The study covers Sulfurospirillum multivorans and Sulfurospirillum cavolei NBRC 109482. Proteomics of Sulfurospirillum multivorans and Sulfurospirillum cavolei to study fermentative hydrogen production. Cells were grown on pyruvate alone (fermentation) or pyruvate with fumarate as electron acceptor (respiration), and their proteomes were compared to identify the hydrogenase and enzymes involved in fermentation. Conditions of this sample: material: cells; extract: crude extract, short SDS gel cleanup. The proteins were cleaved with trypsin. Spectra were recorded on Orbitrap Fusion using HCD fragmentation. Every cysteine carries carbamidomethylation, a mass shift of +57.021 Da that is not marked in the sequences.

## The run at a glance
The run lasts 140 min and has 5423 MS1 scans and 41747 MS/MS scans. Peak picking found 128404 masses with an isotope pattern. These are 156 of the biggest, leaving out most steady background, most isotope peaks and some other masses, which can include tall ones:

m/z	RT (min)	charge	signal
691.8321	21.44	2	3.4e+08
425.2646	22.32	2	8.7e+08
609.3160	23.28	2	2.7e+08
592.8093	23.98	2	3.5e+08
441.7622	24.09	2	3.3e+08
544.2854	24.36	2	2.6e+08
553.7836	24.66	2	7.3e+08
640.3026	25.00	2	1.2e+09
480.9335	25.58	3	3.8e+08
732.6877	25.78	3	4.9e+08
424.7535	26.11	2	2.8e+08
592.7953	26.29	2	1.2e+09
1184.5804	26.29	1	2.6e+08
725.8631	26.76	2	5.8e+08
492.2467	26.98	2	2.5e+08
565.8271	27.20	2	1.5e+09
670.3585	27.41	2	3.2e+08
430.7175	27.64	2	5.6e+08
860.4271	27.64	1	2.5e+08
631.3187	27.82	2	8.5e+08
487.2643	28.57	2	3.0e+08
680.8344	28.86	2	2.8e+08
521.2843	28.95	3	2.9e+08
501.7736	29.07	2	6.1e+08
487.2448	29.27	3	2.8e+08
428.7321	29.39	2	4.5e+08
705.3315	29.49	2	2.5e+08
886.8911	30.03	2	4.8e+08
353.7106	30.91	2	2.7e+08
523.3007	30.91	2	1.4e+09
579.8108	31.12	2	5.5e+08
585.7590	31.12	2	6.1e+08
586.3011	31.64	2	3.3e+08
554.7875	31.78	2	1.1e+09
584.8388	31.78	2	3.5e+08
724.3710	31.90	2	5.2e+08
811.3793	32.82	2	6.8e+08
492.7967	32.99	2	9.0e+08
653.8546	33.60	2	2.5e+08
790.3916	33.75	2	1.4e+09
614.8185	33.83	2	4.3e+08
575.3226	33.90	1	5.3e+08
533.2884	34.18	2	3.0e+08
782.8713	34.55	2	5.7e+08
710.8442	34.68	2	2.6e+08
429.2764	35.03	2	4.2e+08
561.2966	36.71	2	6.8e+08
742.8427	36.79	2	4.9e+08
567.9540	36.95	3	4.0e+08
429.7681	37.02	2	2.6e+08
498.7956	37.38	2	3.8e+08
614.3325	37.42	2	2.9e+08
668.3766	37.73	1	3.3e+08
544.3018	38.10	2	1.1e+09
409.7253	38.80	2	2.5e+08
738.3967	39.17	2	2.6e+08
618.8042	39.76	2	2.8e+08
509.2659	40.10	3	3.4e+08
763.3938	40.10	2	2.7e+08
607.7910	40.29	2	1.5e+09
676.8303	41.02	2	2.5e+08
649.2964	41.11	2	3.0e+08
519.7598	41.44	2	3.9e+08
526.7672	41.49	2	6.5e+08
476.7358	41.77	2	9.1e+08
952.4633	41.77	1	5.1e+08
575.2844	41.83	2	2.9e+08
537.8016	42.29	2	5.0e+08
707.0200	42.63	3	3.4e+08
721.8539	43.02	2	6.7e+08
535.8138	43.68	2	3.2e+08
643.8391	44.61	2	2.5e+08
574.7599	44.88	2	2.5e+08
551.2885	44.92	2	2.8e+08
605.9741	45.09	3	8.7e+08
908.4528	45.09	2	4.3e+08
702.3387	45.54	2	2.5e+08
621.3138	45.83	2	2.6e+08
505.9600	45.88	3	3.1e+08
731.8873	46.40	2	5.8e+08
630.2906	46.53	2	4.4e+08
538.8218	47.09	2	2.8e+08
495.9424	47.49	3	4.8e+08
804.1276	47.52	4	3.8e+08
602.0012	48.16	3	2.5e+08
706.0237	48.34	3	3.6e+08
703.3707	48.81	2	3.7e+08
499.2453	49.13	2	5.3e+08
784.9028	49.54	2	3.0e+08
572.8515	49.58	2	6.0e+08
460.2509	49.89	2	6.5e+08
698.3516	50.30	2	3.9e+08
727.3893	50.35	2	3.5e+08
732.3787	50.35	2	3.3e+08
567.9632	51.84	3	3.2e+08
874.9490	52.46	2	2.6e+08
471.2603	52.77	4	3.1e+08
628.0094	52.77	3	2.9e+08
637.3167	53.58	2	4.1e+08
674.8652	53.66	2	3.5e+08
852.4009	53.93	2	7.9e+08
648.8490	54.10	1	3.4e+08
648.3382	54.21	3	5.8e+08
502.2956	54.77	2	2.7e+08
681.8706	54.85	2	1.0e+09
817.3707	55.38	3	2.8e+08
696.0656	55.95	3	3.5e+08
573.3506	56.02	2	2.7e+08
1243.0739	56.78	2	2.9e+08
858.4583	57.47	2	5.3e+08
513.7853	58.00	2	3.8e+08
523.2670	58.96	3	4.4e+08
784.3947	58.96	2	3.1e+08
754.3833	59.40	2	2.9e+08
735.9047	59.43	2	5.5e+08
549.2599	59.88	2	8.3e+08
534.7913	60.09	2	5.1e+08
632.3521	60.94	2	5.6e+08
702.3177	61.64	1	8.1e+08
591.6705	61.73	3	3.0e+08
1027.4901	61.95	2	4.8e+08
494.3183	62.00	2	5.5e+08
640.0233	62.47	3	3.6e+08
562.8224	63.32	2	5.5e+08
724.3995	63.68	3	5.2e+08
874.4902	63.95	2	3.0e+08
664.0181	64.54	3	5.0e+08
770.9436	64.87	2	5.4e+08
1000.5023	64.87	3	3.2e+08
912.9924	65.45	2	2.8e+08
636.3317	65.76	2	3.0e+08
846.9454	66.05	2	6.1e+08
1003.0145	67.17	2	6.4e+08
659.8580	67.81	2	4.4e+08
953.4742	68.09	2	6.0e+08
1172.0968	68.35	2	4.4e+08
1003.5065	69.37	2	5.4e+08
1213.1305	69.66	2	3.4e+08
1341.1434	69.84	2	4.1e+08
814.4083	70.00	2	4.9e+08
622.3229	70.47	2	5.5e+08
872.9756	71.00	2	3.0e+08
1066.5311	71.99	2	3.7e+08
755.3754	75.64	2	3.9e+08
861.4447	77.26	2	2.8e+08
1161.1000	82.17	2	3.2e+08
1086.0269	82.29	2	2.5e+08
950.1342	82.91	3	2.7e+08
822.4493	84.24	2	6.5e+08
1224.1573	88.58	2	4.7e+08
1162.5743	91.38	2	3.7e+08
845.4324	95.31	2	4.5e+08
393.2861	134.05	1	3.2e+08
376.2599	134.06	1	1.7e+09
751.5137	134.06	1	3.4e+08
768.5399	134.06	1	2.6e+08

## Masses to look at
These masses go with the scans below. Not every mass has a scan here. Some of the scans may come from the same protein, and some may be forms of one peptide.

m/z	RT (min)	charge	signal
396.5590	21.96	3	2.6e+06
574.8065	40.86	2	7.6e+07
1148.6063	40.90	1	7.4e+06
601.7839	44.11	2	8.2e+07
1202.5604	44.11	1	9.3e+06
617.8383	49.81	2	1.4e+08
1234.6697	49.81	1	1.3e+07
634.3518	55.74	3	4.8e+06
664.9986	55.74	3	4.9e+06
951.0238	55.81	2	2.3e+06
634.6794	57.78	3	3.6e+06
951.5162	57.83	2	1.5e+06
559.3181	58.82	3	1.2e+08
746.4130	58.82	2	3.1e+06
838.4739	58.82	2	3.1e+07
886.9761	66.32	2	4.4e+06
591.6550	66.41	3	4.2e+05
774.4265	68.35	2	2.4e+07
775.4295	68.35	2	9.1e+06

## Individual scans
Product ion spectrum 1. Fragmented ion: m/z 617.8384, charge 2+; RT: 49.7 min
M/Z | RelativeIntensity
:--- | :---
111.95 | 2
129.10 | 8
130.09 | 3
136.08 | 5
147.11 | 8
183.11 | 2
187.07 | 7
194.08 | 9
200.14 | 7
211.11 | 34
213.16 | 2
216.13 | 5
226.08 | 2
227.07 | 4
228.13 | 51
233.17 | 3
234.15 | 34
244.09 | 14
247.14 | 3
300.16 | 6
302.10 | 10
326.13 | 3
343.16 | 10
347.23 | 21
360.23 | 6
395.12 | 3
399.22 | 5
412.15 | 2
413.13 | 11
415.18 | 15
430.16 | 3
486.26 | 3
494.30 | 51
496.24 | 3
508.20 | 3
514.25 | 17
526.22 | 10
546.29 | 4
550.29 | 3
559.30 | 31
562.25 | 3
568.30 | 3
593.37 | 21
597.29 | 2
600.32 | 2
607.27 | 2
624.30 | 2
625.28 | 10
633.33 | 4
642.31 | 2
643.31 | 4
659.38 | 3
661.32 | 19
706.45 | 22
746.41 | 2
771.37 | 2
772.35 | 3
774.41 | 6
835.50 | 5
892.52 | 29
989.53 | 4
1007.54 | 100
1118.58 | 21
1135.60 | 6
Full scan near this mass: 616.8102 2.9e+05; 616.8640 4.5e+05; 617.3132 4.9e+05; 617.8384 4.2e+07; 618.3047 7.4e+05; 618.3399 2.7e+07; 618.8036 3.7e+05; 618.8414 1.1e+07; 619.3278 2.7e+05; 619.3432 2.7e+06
Shortlist: {"VQDGELVFISK": "99%"}
From: Large ribosomal subunit protein uL6 (rplF, A0AA86E0H0)
Fragment annotation: 147.11 = y1, 234.15 = y2, 347.23 = y3, 494.30 = y4, 593.37 = y5, 706.45 = y6, 835.50 = y7, 892.52 = y8, 1007.54 = y9, 1135.60 = y10, 568.30 = y10++, 228.13 = b2, 343.16 = b3, 642.31 = b6, 129.10 = y1-H2O, 130.09 = y1-NH3, 216.13 = y2-H2O, 989.53 = y9-H2O, 1118.58 = y10-NH3, 559.30 = y10-H2O++, 211.11 = b2-NH3, 326.13 = b3-NH3, 624.30 = b6-H2O, 625.28 = b6-NH3, 200.14 = a2, 187.07 = internal-GE, 213.16 = internal-LV, 244.09 = internal-QD, 247.14 = internal-VF, 300.16 = internal-GEL, 302.10 = internal-DGE, 360.23 = internal-LVF, 399.22 = internal-GELV, 415.18 = internal-DGEL, 430.16 = internal-QDGE

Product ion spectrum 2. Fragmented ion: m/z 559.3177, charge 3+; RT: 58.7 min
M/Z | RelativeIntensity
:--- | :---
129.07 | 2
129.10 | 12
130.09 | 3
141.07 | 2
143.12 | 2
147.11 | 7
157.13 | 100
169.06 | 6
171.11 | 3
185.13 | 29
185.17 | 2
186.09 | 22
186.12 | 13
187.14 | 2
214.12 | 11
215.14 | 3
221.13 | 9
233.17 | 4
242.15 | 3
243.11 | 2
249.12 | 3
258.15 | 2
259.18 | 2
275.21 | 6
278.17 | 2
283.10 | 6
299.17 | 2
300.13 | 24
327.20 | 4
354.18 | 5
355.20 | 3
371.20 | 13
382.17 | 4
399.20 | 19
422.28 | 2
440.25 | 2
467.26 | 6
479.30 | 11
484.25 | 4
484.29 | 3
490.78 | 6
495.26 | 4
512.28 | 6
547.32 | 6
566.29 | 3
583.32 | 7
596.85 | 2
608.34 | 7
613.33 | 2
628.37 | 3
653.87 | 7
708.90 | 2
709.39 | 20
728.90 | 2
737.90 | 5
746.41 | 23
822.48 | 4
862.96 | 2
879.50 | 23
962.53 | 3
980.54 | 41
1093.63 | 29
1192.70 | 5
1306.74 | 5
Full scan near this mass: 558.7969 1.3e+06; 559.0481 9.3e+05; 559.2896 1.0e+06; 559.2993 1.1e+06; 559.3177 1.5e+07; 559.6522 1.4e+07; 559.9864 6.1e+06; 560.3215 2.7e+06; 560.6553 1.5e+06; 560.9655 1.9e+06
Shortlist: {"ALGQNVITGLTEGFKK": "99%"}
From: Large ribosomal subunit protein uL6 (rplF, A0AA86E0H0)
Fragment annotation: 147.11 = y1, 275.21 = y2, 422.28 = y3, 479.30 = y4, 608.34 = y5, 709.39 = y6, 355.20 = y6++, 822.48 = y7, 879.50 = y8, 440.25 = y8++, 980.54 = y9, 490.78 = y9++, 1093.63 = y10, 547.32 = y10++, 1192.70 = y11, 596.85 = y11++, 1306.74 = y12, 653.87 = y12++, 746.41 = y14++, 185.13 = b2, 242.15 = b3, 484.25 = b5, 583.32 = b6, 129.10 = y1-H2O, 130.09 = y1-NH3, 962.53 = y9-H2O, 708.90 = y13-H2O++, 737.90 = y14-NH3++, 566.29 = b6-NH3, 157.13 = a2, 143.12 = internal-LG-CO, 171.11 = internal-LG, 186.09 = internal-GQ, 186.12 = internal-NV-CO, 187.14 = internal-IT-CO, 214.12 = internal-NV, 215.14 = internal-IT, 243.11 = internal-QN, 299.17 = internal-LGQ, 300.13 = internal-GQN, 327.20 = internal-NVI, 399.20 = internal-GQNV

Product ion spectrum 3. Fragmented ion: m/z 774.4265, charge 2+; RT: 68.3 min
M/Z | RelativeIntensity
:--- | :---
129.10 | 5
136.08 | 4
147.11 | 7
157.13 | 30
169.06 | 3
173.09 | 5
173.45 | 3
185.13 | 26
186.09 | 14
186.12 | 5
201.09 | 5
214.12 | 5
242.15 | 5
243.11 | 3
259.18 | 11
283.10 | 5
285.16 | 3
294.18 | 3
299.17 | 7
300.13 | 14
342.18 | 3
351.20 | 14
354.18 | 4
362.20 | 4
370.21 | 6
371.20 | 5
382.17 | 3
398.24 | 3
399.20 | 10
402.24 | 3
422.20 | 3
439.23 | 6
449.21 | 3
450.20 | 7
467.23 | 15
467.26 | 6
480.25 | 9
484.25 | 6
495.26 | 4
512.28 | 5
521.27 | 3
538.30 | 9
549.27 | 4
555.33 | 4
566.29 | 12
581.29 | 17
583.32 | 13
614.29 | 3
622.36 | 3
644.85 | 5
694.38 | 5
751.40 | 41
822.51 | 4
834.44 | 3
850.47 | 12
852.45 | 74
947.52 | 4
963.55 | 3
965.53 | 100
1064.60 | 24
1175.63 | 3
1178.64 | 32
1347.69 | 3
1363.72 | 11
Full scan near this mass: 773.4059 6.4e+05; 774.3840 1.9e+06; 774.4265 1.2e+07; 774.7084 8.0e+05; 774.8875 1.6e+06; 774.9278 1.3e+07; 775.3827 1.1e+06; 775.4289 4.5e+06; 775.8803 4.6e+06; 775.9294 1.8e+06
Compared with scan 2, the neutral mass is about 128.09 Da lighter. Recurring here: scan 2's b2, b3, b5, b6 and y1. Shifted by that mass: that scan's y3 to 294.18 (y2 here), y4 to 351.20 (y3 here), y5 to 480.25 (y4 here), y6 to 581.29 (y5 here), y7 to 694.38 (y6 here).
Shortlist: {"ALGQNVITGLTEGFK": "99%"}
From: Large ribosomal subunit protein uL6 (rplF, A0AA86E0H0)
Fragment annotation: 147.11 = y1, 294.18 = y2, 351.20 = y3, 480.25 = y4, 581.29 = y5, 694.38 = y6, 751.40 = y7, 852.45 = y8, 965.53 = y9, 1064.60 = y10, 1178.64 = y11, 1363.72 = y13, 185.13 = b2, 242.15 = b3, 370.21 = b4, 484.25 = b5, 583.32 = b6, 129.10 = y1-H2O, 834.44 = y8-H2O, 947.52 = y9-H2O, 644.85 = y12-H2O++, 467.23 = b5-NH3, 566.29 = b6-NH3, 157.13 = a2, 555.33 = a6, 186.09 = internal-GQ, 186.12 = internal-NV-CO, 214.12 = internal-NV, 243.11 = internal-QN, 299.17 = internal-LGQ, 300.13 = internal-GQN, 342.18 = internal-QNV, 399.20 = internal-GQNV

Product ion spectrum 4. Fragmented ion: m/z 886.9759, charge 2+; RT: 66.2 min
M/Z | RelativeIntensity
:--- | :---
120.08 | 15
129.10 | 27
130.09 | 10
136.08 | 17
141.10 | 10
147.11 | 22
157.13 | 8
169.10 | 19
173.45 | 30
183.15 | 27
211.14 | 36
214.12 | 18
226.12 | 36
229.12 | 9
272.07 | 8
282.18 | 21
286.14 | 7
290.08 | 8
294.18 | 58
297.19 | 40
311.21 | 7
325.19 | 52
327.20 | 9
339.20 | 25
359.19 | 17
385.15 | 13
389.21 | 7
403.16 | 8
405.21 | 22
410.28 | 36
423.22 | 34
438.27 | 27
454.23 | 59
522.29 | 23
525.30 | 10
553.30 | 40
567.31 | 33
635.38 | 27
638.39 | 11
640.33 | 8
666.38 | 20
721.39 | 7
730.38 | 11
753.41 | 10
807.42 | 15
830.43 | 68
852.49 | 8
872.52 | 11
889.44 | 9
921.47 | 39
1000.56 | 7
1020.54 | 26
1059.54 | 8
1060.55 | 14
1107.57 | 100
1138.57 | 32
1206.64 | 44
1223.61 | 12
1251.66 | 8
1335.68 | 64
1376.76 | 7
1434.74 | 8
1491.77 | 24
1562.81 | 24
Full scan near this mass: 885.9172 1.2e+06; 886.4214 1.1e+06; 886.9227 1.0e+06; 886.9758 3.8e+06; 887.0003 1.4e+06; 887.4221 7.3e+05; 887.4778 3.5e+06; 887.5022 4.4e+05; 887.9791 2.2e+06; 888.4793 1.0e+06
Shortlist: {"IPAGVEVSVNGDLVEFK": "99%"}
From: Large ribosomal subunit protein uL6 (rplF, A0AA86E0H0)
Fragment annotation: 147.11 = y1, 294.18 = y2, 423.22 = y3, 522.29 = y4, 635.38 = y5, 807.42 = y7, 921.47 = y8, 1020.54 = y9, 1107.57 = y10, 1206.64 = y11, 1335.68 = y12, 1434.74 = y13, 1491.77 = y14, 1562.81 = y15, 830.43 = y16++, 211.14 = b2, 282.18 = b3, 339.20 = b4, 438.27 = b5, 567.31 = b6, 666.38 = b7, 753.41 = b8, 852.49 = b9, 1138.57 = b12, 1251.66 = b13, 129.10 = y1-H2O, 130.09 = y1-NH3, 405.21 = y3-H2O, 183.15 = a2, 311.21 = a4, 410.28 = a5, 638.39 = a7, 141.10 = internal-PA-CO, 169.10 = internal-PA, 214.12 = internal-VN, 226.12 = internal-PAG, 229.12 = internal-VE, 286.14 = internal-GVE, 325.19 = internal-PAGV, 454.23 = internal-PAGVE, 553.30 = internal-PAGVEV, 120.08 = Imm-F

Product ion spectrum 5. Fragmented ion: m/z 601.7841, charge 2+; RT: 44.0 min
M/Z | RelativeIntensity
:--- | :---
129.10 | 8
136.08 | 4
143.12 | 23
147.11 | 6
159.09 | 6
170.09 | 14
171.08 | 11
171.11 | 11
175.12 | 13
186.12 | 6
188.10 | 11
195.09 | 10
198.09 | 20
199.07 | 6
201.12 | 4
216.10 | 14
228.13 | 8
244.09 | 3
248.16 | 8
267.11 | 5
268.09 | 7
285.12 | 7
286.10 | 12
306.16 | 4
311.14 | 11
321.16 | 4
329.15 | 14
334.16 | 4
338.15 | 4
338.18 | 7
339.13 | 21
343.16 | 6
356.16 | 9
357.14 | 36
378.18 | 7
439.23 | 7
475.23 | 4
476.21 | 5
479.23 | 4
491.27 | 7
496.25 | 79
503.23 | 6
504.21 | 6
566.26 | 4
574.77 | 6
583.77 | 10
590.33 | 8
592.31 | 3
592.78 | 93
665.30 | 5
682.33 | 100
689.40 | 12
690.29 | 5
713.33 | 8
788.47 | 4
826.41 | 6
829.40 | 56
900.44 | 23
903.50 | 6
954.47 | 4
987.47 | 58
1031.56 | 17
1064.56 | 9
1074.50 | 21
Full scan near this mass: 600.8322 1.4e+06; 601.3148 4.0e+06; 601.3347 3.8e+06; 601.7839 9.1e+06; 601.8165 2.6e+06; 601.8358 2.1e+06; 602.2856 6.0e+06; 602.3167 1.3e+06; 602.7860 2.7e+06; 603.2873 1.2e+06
Shortlist: {"QSSAFWGTYR": "99%"}
From: Large ribosomal subunit protein uL6 (rplF, A0AA86E0H0)
Fragment annotation: 175.12 = y1, 338.18 = y2, 439.23 = y3, 496.25 = y4, 682.33 = y5, 829.40 = y6, 900.44 = y7, 987.47 = y8, 1074.50 = y9, 216.10 = b2, 321.16 = y2-NH3, 479.23 = y4-NH3, 665.30 = y5-NH3, 198.09 = b2-H2O, 199.07 = b2-NH3, 285.12 = b3-H2O, 286.10 = b3-NH3, 356.16 = b4-H2O, 357.14 = b4-NH3, 503.23 = b5-H2O, 504.21 = b5-NH3, 690.29 = b6-NH3, 188.10 = a2, 592.78 = prec-H2O++, 306.16 = internal-FW-CO, 334.16 = internal-FW, 136.08 = Imm-Y, 159.09 = Imm-W
Probably co-isolated: AVGADVVVLCAK, charge 2, m/z 601.33; its peaks: 147.11 = y1, 171.11 = b2, 228.13 = b3, 378.18 = y3, 491.27 = y4, 590.33 = y5, 689.40 = y6, 788.47 = y7, 903.50 = y8, 1031.56 = y10

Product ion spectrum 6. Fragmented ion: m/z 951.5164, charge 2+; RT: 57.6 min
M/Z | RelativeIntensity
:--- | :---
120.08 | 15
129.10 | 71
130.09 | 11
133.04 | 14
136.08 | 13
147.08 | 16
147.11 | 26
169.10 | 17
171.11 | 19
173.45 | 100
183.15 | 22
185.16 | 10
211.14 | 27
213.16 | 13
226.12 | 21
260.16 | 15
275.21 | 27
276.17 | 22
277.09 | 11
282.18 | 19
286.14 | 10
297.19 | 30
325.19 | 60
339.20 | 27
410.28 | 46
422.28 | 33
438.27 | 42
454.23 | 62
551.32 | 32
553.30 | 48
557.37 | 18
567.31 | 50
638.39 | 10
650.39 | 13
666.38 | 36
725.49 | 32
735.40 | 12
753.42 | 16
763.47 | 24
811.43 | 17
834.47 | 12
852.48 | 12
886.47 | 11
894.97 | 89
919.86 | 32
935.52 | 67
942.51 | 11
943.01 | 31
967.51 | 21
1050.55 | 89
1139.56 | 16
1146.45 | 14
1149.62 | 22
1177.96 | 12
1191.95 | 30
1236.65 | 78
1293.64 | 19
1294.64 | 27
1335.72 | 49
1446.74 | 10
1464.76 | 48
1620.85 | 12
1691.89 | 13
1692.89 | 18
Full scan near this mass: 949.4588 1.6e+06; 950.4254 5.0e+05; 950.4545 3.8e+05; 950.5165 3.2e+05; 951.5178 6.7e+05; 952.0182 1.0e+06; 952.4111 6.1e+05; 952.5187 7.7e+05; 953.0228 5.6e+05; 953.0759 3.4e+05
Relative to scan 4, the neutral mass is about 129.08 Da heavier. The peaks in common include that scan's b3, b4, b5, b6, b7, b8, b9 and y1. Moved by the same mass: that scan's y8 to 1050.55 (y9 here), y9 to 1149.62 (y10 here), y10 to 1236.65 (y11 here), y11 to 1335.72 (y12 here), y12 to 1464.76 (y13 here).
Shortlist: {"IPAGVEVSVN(deam)GDLVEFKK": "99%"}
From: Large ribosomal subunit protein uL6 (rplF, A0AA86E0H0)
Fragment annotation: 147.11 = y1, 275.21 = y2, 422.28 = y3, 551.32 = y4, 650.39 = y5, 763.47 = y6, 935.52 = y8, 1050.55 = y9, 1149.62 = y10, 1236.65 = y11, 1335.72 = y12, 1464.76 = y13, 1620.85 = y15, 1691.89 = y16, 894.97 = y17++, 211.14 = b2, 282.18 = b3, 339.20 = b4, 438.27 = b5, 567.31 = b6, 666.38 = b7, 753.42 = b8, 852.48 = b9, 967.51 = b10, 1139.56 = b12, 129.10 = y1-H2O, 130.09 = y1-NH3, 1446.74 = y13-H2O, 735.40 = b8-H2O, 834.47 = b9-H2O, 183.15 = a2, 410.28 = a5, 638.39 = a7, 942.51 = prec-H2O++, 943.01 = prec-NH3++, 169.10 = internal-PA, 185.16 = internal-LV-CO, 213.16 = internal-LV, 226.12 = internal-PAG, 276.17 = internal-FK, 286.14 = internal-GVE, 325.19 = internal-PAGV, 454.23 = internal-PAGVE, 553.30 = internal-PAGVEV, 120.08 = Imm-F, 1692.89 = y16 iso1

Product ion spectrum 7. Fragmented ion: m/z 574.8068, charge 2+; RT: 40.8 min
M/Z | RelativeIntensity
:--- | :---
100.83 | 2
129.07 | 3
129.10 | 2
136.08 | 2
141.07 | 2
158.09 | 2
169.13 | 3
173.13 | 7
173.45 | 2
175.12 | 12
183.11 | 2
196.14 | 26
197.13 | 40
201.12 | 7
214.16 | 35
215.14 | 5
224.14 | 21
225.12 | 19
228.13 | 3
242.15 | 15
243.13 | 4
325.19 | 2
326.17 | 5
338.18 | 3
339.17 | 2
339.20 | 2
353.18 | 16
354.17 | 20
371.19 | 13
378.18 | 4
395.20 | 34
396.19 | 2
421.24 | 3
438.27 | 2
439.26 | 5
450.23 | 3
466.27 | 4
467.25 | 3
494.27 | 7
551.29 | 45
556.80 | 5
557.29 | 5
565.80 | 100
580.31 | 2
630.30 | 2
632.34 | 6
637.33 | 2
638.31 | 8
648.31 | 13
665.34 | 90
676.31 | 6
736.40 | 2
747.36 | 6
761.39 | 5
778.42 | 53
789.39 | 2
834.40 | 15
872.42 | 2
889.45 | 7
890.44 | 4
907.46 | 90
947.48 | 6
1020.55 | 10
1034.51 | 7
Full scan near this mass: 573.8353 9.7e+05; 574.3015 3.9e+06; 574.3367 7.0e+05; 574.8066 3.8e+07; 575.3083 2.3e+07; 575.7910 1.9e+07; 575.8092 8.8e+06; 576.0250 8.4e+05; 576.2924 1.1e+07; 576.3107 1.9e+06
Shortlist: {"QLEINGVGYR": "99%"}
From: Large ribosomal subunit protein uL6 (rplF, A0AA86E0H0)
Fragment annotation: 175.12 = y1, 338.18 = y2, 395.20 = y3, 494.27 = y4, 551.29 = y5, 665.34 = y6, 778.42 = y7, 907.46 = y8, 1020.55 = y9, 242.15 = b2, 371.19 = b3, 158.09 = y1-NH3, 378.18 = y3-NH3, 648.31 = y6-NH3, 761.39 = y7-NH3, 889.45 = y8-H2O, 890.44 = y8-NH3, 224.14 = b2-H2O, 225.12 = b2-NH3, 353.18 = b3-H2O, 354.17 = b3-NH3, 466.27 = b4-H2O, 467.25 = b4-NH3, 580.31 = b5-H2O, 637.33 = b6-H2O, 638.31 = b6-NH3, 736.40 = b7-H2O, 214.16 = a2, 565.80 = prec-H2O++, 215.14 = internal-LE-CO, 228.13 = internal-IN, 243.13 = internal-LE, 136.08 = Imm-Y

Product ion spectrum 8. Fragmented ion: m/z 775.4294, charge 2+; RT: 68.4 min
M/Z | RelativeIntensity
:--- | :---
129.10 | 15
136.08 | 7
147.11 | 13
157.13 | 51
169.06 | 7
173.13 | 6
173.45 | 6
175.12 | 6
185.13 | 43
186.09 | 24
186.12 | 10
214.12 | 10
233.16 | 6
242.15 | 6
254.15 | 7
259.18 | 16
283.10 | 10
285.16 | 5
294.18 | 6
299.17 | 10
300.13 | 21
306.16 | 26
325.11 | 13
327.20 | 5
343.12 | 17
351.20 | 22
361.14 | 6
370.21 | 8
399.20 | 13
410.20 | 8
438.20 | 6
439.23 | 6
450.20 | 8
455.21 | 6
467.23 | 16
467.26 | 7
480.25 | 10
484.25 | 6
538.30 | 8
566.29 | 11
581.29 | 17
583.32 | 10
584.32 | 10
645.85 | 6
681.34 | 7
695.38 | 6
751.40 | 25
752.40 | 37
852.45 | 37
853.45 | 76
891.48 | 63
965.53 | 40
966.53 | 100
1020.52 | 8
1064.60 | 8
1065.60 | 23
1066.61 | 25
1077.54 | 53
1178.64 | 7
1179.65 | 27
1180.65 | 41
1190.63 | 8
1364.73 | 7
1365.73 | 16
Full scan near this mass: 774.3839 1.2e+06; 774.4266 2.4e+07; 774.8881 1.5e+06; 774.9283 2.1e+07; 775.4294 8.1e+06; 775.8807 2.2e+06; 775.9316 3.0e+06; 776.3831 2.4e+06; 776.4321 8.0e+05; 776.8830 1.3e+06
Shortlist: {"ALGQNVITGLTEGFK selected as M+2": "99%"}
From: Large ribosomal subunit protein uL6 (rplF, A0AA86E0H0)
Fragment annotation: 147.11 = y1, 294.18 = y2, 351.20 = y3, 480.25 = y4, 581.29 = y5, 751.40 = y7, 852.45 = y8, 965.53 = y9, 1064.60 = y10, 1178.64 = y11, 185.13 = b2, 242.15 = b3, 370.21 = b4, 484.25 = b5, 583.32 = b6, 129.10 = y1-H2O, 467.23 = b5-NH3, 566.29 = b6-NH3, 1179.65 = b12-H2O, 157.13 = a2, 299.17 = internal-LGQ, 300.13 = internal-GQN, 327.20 = internal-NVI, 399.20 = internal-GQNV, 584.32 = b6 iso1, 752.40 = y7 iso1, 853.45 = y8 iso1, 966.53 = y9 iso1, 1065.60 = y10 iso1, 1066.61 = y10 iso2, 1180.65 = b12-H2O iso1

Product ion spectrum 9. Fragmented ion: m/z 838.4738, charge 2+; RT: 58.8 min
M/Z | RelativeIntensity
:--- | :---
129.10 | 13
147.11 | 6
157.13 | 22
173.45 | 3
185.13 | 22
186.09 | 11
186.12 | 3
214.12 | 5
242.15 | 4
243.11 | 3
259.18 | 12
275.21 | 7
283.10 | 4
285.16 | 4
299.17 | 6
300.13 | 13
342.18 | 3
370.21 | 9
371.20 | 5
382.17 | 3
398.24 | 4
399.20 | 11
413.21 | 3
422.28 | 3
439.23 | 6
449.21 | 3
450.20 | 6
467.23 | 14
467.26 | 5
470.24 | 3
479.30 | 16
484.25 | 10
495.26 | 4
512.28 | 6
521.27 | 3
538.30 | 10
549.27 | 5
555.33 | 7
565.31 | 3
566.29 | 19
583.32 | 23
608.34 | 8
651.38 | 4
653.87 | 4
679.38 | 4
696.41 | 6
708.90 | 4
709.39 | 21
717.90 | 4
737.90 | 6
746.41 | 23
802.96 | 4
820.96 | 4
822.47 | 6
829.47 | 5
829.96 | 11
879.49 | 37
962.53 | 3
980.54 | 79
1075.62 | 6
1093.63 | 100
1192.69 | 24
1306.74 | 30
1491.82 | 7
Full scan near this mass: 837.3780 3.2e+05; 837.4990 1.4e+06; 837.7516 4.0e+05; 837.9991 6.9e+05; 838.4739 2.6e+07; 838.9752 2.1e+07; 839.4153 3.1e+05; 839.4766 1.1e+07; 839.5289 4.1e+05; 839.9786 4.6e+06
Same neutral mass as scan 2, at another charge and at about the same time. The peaks in common include that scan's y7, y8, y9, y10, y11, y12, y12++ and y14++.
Shortlist: {"ALGQNVITGLTEGFKK": "99%"}
From: Large ribosomal subunit protein uL6 (rplF, A0AA86E0H0)
Fragment annotation: 147.11 = y1, 275.21 = y2, 422.28 = y3, 479.30 = y4, 608.34 = y5, 709.39 = y6, 822.47 = y7, 879.49 = y8, 980.54 = y9, 1093.63 = y10, 1192.69 = y11, 1306.74 = y12, 653.87 = y12++, 717.90 = y13++, 1491.82 = y14, 746.41 = y14++, 802.96 = y15++, 185.13 = b2, 242.15 = b3, 370.21 = b4, 484.25 = b5, 583.32 = b6, 696.41 = b7, 129.10 = y1-H2O, 962.53 = y9-H2O, 1075.62 = y10-H2O, 708.90 = y13-H2O++, 737.90 = y14-NH3++, 467.23 = b5-NH3, 565.31 = b6-H2O, 566.29 = b6-NH3, 679.38 = b7-NH3, 157.13 = a2, 555.33 = a6, 829.47 = prec-H2O++, 829.96 = prec-NH3++, 186.09 = internal-GQ, 186.12 = internal-NV-CO, 214.12 = internal-NV, 243.11 = internal-QN, 299.17 = internal-LGQ, 300.13 = internal-GQN, 342.18 = internal-QNV, 399.20 = internal-GQNV, 413.21 = internal-LGQN

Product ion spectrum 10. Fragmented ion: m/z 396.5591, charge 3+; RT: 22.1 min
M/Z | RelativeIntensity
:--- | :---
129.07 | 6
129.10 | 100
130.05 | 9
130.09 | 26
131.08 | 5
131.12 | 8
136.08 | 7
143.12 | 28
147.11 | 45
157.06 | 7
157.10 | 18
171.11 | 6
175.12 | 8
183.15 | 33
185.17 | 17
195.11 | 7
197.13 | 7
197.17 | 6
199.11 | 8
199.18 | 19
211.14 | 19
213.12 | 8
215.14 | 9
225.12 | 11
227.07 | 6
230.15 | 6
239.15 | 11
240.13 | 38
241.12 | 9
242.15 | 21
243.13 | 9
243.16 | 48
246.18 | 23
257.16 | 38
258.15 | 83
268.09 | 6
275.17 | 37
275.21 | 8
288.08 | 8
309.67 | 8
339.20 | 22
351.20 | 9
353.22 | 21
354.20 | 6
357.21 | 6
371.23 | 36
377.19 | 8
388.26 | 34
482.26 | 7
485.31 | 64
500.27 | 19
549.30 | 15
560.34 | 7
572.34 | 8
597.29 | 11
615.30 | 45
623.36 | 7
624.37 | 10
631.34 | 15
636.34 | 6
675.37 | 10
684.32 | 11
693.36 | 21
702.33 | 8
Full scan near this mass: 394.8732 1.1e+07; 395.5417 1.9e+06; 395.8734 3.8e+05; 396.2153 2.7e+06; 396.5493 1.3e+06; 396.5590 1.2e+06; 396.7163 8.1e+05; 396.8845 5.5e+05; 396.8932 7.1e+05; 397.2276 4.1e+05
Shortlist: {"VLDTKGNVDVK": "65%", "EKKGIEDLQK": "5%", "anything else": "30%"}
Another sequence also explains some of the peaks.
From: Large ribosomal subunit protein uL6 (rplF, A0AA86E0H0), if the peptide is right
Fragment annotation for the leading candidate: 147.11 = y1, 246.18 = y2, 631.34 = y6, 129.10 = y1-H2O, 130.09 = y1-NH3, 185.17 = a2
Probably co-isolated: KELEDSPIQK, charge 3, m/z 396.22; its peaks: 258.15 = b2, 275.17 = y2, 371.23 = b3, 388.26 = y3, 485.31 = y4, 500.27 = b4, 572.34 = y5, 615.30 = b5, 702.33 = b6

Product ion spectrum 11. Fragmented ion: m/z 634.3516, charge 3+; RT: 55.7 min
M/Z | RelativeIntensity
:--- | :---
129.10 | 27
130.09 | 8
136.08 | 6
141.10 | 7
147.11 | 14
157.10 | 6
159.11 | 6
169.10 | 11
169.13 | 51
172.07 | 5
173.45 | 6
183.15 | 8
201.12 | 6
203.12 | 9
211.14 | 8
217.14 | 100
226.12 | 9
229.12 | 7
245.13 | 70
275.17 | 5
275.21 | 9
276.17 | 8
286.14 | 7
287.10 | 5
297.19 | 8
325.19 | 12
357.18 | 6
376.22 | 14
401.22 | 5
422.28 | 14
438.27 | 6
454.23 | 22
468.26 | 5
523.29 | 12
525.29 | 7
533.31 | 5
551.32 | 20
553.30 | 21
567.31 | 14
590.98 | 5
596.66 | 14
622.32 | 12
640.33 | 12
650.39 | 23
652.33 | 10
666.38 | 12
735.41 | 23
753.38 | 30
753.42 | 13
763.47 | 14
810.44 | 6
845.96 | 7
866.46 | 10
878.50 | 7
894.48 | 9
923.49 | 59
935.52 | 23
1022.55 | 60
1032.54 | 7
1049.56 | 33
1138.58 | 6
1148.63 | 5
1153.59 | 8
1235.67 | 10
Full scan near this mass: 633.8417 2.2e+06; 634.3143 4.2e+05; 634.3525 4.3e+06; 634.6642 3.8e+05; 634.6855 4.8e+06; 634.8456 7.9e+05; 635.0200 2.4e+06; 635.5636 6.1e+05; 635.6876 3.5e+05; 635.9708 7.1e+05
Relative to scan 6, the neutral mass is about 0.99 Da lighter. Recurring here: scan 6's b8, y1, y2, y3, y4, y5, y6 and y8. Shifted by that mass, divided by the ion's charge: that scan's b12 to 1138.58, y9 to 1049.56, y10 to 1148.63, y11 to 1235.67, y17++ to 894.48.
Shortlist: {"IPAGVEVSVNGDLVEFKK": "99%"}
From: Large ribosomal subunit protein uL6 (rplF, A0AA86E0H0)
Fragment annotation: 147.11 = y1, 275.21 = y2, 422.28 = y3, 551.32 = y4, 650.39 = y5, 763.47 = y6, 878.50 = y7, 935.52 = y8, 468.26 = y8++, 1049.56 = y9, 525.29 = y9++, 1148.63 = y10, 1235.67 = y11, 810.44 = y15++, 845.96 = y16++, 894.48 = y17++, 596.66 = y17+++, 211.14 = b2, 438.27 = b5, 567.31 = b6, 666.38 = b7, 753.42 = b8, 1138.58 = b12, 129.10 = y1-H2O, 130.09 = y1-NH3, 533.31 = y4-H2O, 1032.54 = y9-NH3, 735.41 = b8-H2O, 183.15 = a2, 226.12 = internal-PAG, 286.14 = internal-GVE, 287.10 = internal-NGD, 325.19 = internal-PAGV, 357.18 = internal-AGVE, 454.23 = internal-PAGVE, 553.30 = internal-PAGVEV

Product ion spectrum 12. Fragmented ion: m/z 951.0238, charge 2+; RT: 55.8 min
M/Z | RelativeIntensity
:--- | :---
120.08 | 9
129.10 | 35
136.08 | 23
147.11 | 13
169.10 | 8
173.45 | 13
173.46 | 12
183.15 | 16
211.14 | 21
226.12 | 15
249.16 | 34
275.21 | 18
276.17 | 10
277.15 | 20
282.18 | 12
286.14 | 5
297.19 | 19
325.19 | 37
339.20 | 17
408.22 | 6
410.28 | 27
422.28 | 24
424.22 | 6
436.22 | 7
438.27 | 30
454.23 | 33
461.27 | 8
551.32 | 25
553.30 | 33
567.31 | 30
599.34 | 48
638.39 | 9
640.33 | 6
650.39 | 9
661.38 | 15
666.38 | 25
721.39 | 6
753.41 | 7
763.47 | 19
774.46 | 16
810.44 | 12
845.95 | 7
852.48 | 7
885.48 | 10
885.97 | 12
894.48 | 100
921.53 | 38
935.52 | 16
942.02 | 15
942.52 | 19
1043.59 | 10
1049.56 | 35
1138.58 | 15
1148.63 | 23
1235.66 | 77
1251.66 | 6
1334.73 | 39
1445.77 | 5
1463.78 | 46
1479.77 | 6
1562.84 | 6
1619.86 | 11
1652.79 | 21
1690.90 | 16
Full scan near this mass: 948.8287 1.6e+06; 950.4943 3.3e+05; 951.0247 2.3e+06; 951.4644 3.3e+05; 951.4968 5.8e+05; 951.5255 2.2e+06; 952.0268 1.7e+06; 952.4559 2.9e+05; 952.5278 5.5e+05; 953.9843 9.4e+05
The same neutral mass as scan 11, at another charge and at about the same time. Recurring here: scan 11's y6, y8, y9, y10, y11, y15++, y16++ and y17++.
Shortlist: {"IPAGVEVSVNGDLVEFKK": "99%"}
From: Large ribosomal subunit protein uL6 (rplF, A0AA86E0H0)
Fragment annotation: 147.11 = y1, 275.21 = y2, 422.28 = y3, 551.32 = y4, 650.39 = y5, 763.47 = y6, 935.52 = y8, 1049.56 = y9, 1148.63 = y10, 1235.66 = y11, 1334.73 = y12, 1463.78 = y13, 1562.84 = y14, 1619.86 = y15, 810.44 = y15++, 1690.90 = y16, 845.95 = y16++, 894.48 = y17++, 211.14 = b2, 282.18 = b3, 339.20 = b4, 438.27 = b5, 567.31 = b6, 666.38 = b7, 753.41 = b8, 852.48 = b9, 1138.58 = b12, 1251.66 = b13, 1479.77 = b15, 129.10 = y1-H2O, 1445.77 = y13-H2O, 885.48 = y17-H2O++, 885.97 = y17-NH3++, 183.15 = a2, 410.28 = a5, 638.39 = a7, 942.02 = prec-H2O++, 942.52 = prec-NH3++, 169.10 = internal-PA, 226.12 = internal-PAG, 276.17 = internal-FK, 286.14 = internal-GVE, 325.19 = internal-PAGV, 454.23 = internal-PAGVE, 553.30 = internal-PAGVEV, 120.08 = Imm-F

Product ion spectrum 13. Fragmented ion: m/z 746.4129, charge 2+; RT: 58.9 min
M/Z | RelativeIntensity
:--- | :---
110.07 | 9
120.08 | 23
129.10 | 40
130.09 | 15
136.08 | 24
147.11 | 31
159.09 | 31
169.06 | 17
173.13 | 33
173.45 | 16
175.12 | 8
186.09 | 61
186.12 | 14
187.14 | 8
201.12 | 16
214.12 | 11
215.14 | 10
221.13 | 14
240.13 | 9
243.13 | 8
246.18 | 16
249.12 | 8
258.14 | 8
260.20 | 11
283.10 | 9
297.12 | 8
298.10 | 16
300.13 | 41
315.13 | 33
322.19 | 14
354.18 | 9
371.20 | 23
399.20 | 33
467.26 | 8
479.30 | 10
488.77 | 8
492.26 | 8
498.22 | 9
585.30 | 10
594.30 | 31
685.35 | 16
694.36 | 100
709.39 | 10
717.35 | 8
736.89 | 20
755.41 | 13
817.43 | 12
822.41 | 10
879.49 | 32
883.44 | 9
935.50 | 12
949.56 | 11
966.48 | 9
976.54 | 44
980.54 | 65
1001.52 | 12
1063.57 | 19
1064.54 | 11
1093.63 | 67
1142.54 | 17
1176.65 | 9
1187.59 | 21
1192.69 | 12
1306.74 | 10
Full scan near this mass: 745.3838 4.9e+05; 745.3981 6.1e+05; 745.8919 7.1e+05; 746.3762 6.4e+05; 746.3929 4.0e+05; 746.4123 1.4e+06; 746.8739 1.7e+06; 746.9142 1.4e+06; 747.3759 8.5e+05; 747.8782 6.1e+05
Compared with scan 2, the neutral mass is about 184.12 Da lighter. The two peak together, so the shorter may have broken off the longer in the ion source. Shared peaks include that scan's y1, y4, y6, y8, y9, y10, y11 and y12. Moved by the same mass: that scan's b5 to 300.13 (b3 here), b6 to 399.20 (b4 here).
Shortlist: {"GQNVITGLTEGFKK": "99%"}
From: Large ribosomal subunit protein uL6 (rplF, A0AA86E0H0)
Fragment annotation: 147.11 = y1, 479.30 = y4, 709.39 = y6, 879.49 = y8, 980.54 = y9, 1093.63 = y10, 1192.69 = y11, 1306.74 = y12, 186.09 = b2, 300.13 = b3, 399.20 = b4, 129.10 = y1-H2O, 130.09 = y1-NH3, 169.06 = b2-NH3, 283.10 = b3-NH3, 371.20 = a4, 120.08 = Imm-F

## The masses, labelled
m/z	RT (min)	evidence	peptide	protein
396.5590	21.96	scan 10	VLDTKGNVDVK (uncertain)	rplF, if the peptide is right
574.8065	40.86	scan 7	QLEINGVGYR	rplF
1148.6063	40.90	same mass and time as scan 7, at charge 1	QLEINGVGYR	rplF
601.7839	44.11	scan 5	QSSAFWGTYR	rplF
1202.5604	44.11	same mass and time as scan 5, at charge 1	QSSAFWGTYR	rplF
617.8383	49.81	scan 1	VQDGELVFISK	rplF
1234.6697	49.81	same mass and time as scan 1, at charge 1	VQDGELVFISK	rplF
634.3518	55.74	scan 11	IPAGVEVSVNGDLVEFKK	rplF
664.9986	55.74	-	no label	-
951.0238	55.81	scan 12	IPAGVEVSVNGDLVEFKK	rplF
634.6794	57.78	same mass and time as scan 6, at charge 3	IPAGVEVSVN(deam)GDLVEFKK	rplF
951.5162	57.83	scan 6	IPAGVEVSVN(deam)GDLVEFKK	rplF
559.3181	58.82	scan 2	ALGQNVITGLTEGFKK	rplF
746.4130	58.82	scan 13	GQNVITGLTEGFKK	rplF
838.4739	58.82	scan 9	ALGQNVITGLTEGFKK	rplF
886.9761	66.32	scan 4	IPAGVEVSVNGDLVEFK	rplF
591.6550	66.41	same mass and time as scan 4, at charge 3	IPAGVEVSVNGDLVEFK	rplF
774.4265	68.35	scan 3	ALGQNVITGLTEGFK	rplF
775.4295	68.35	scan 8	ALGQNVITGLTEGFK selected as M+2	rplF

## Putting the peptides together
- Scans 1, 2, 3, 4, 5, 6, 7, 8, 9, 11, 12 and 13: 8 peptides of Large ribosomal subunit protein uL6 (rplF, A0AA86E0H0). These scans cover residues 11-28, 45-55 and 60-95 of its 178 residues. Scan 10 may belong here too.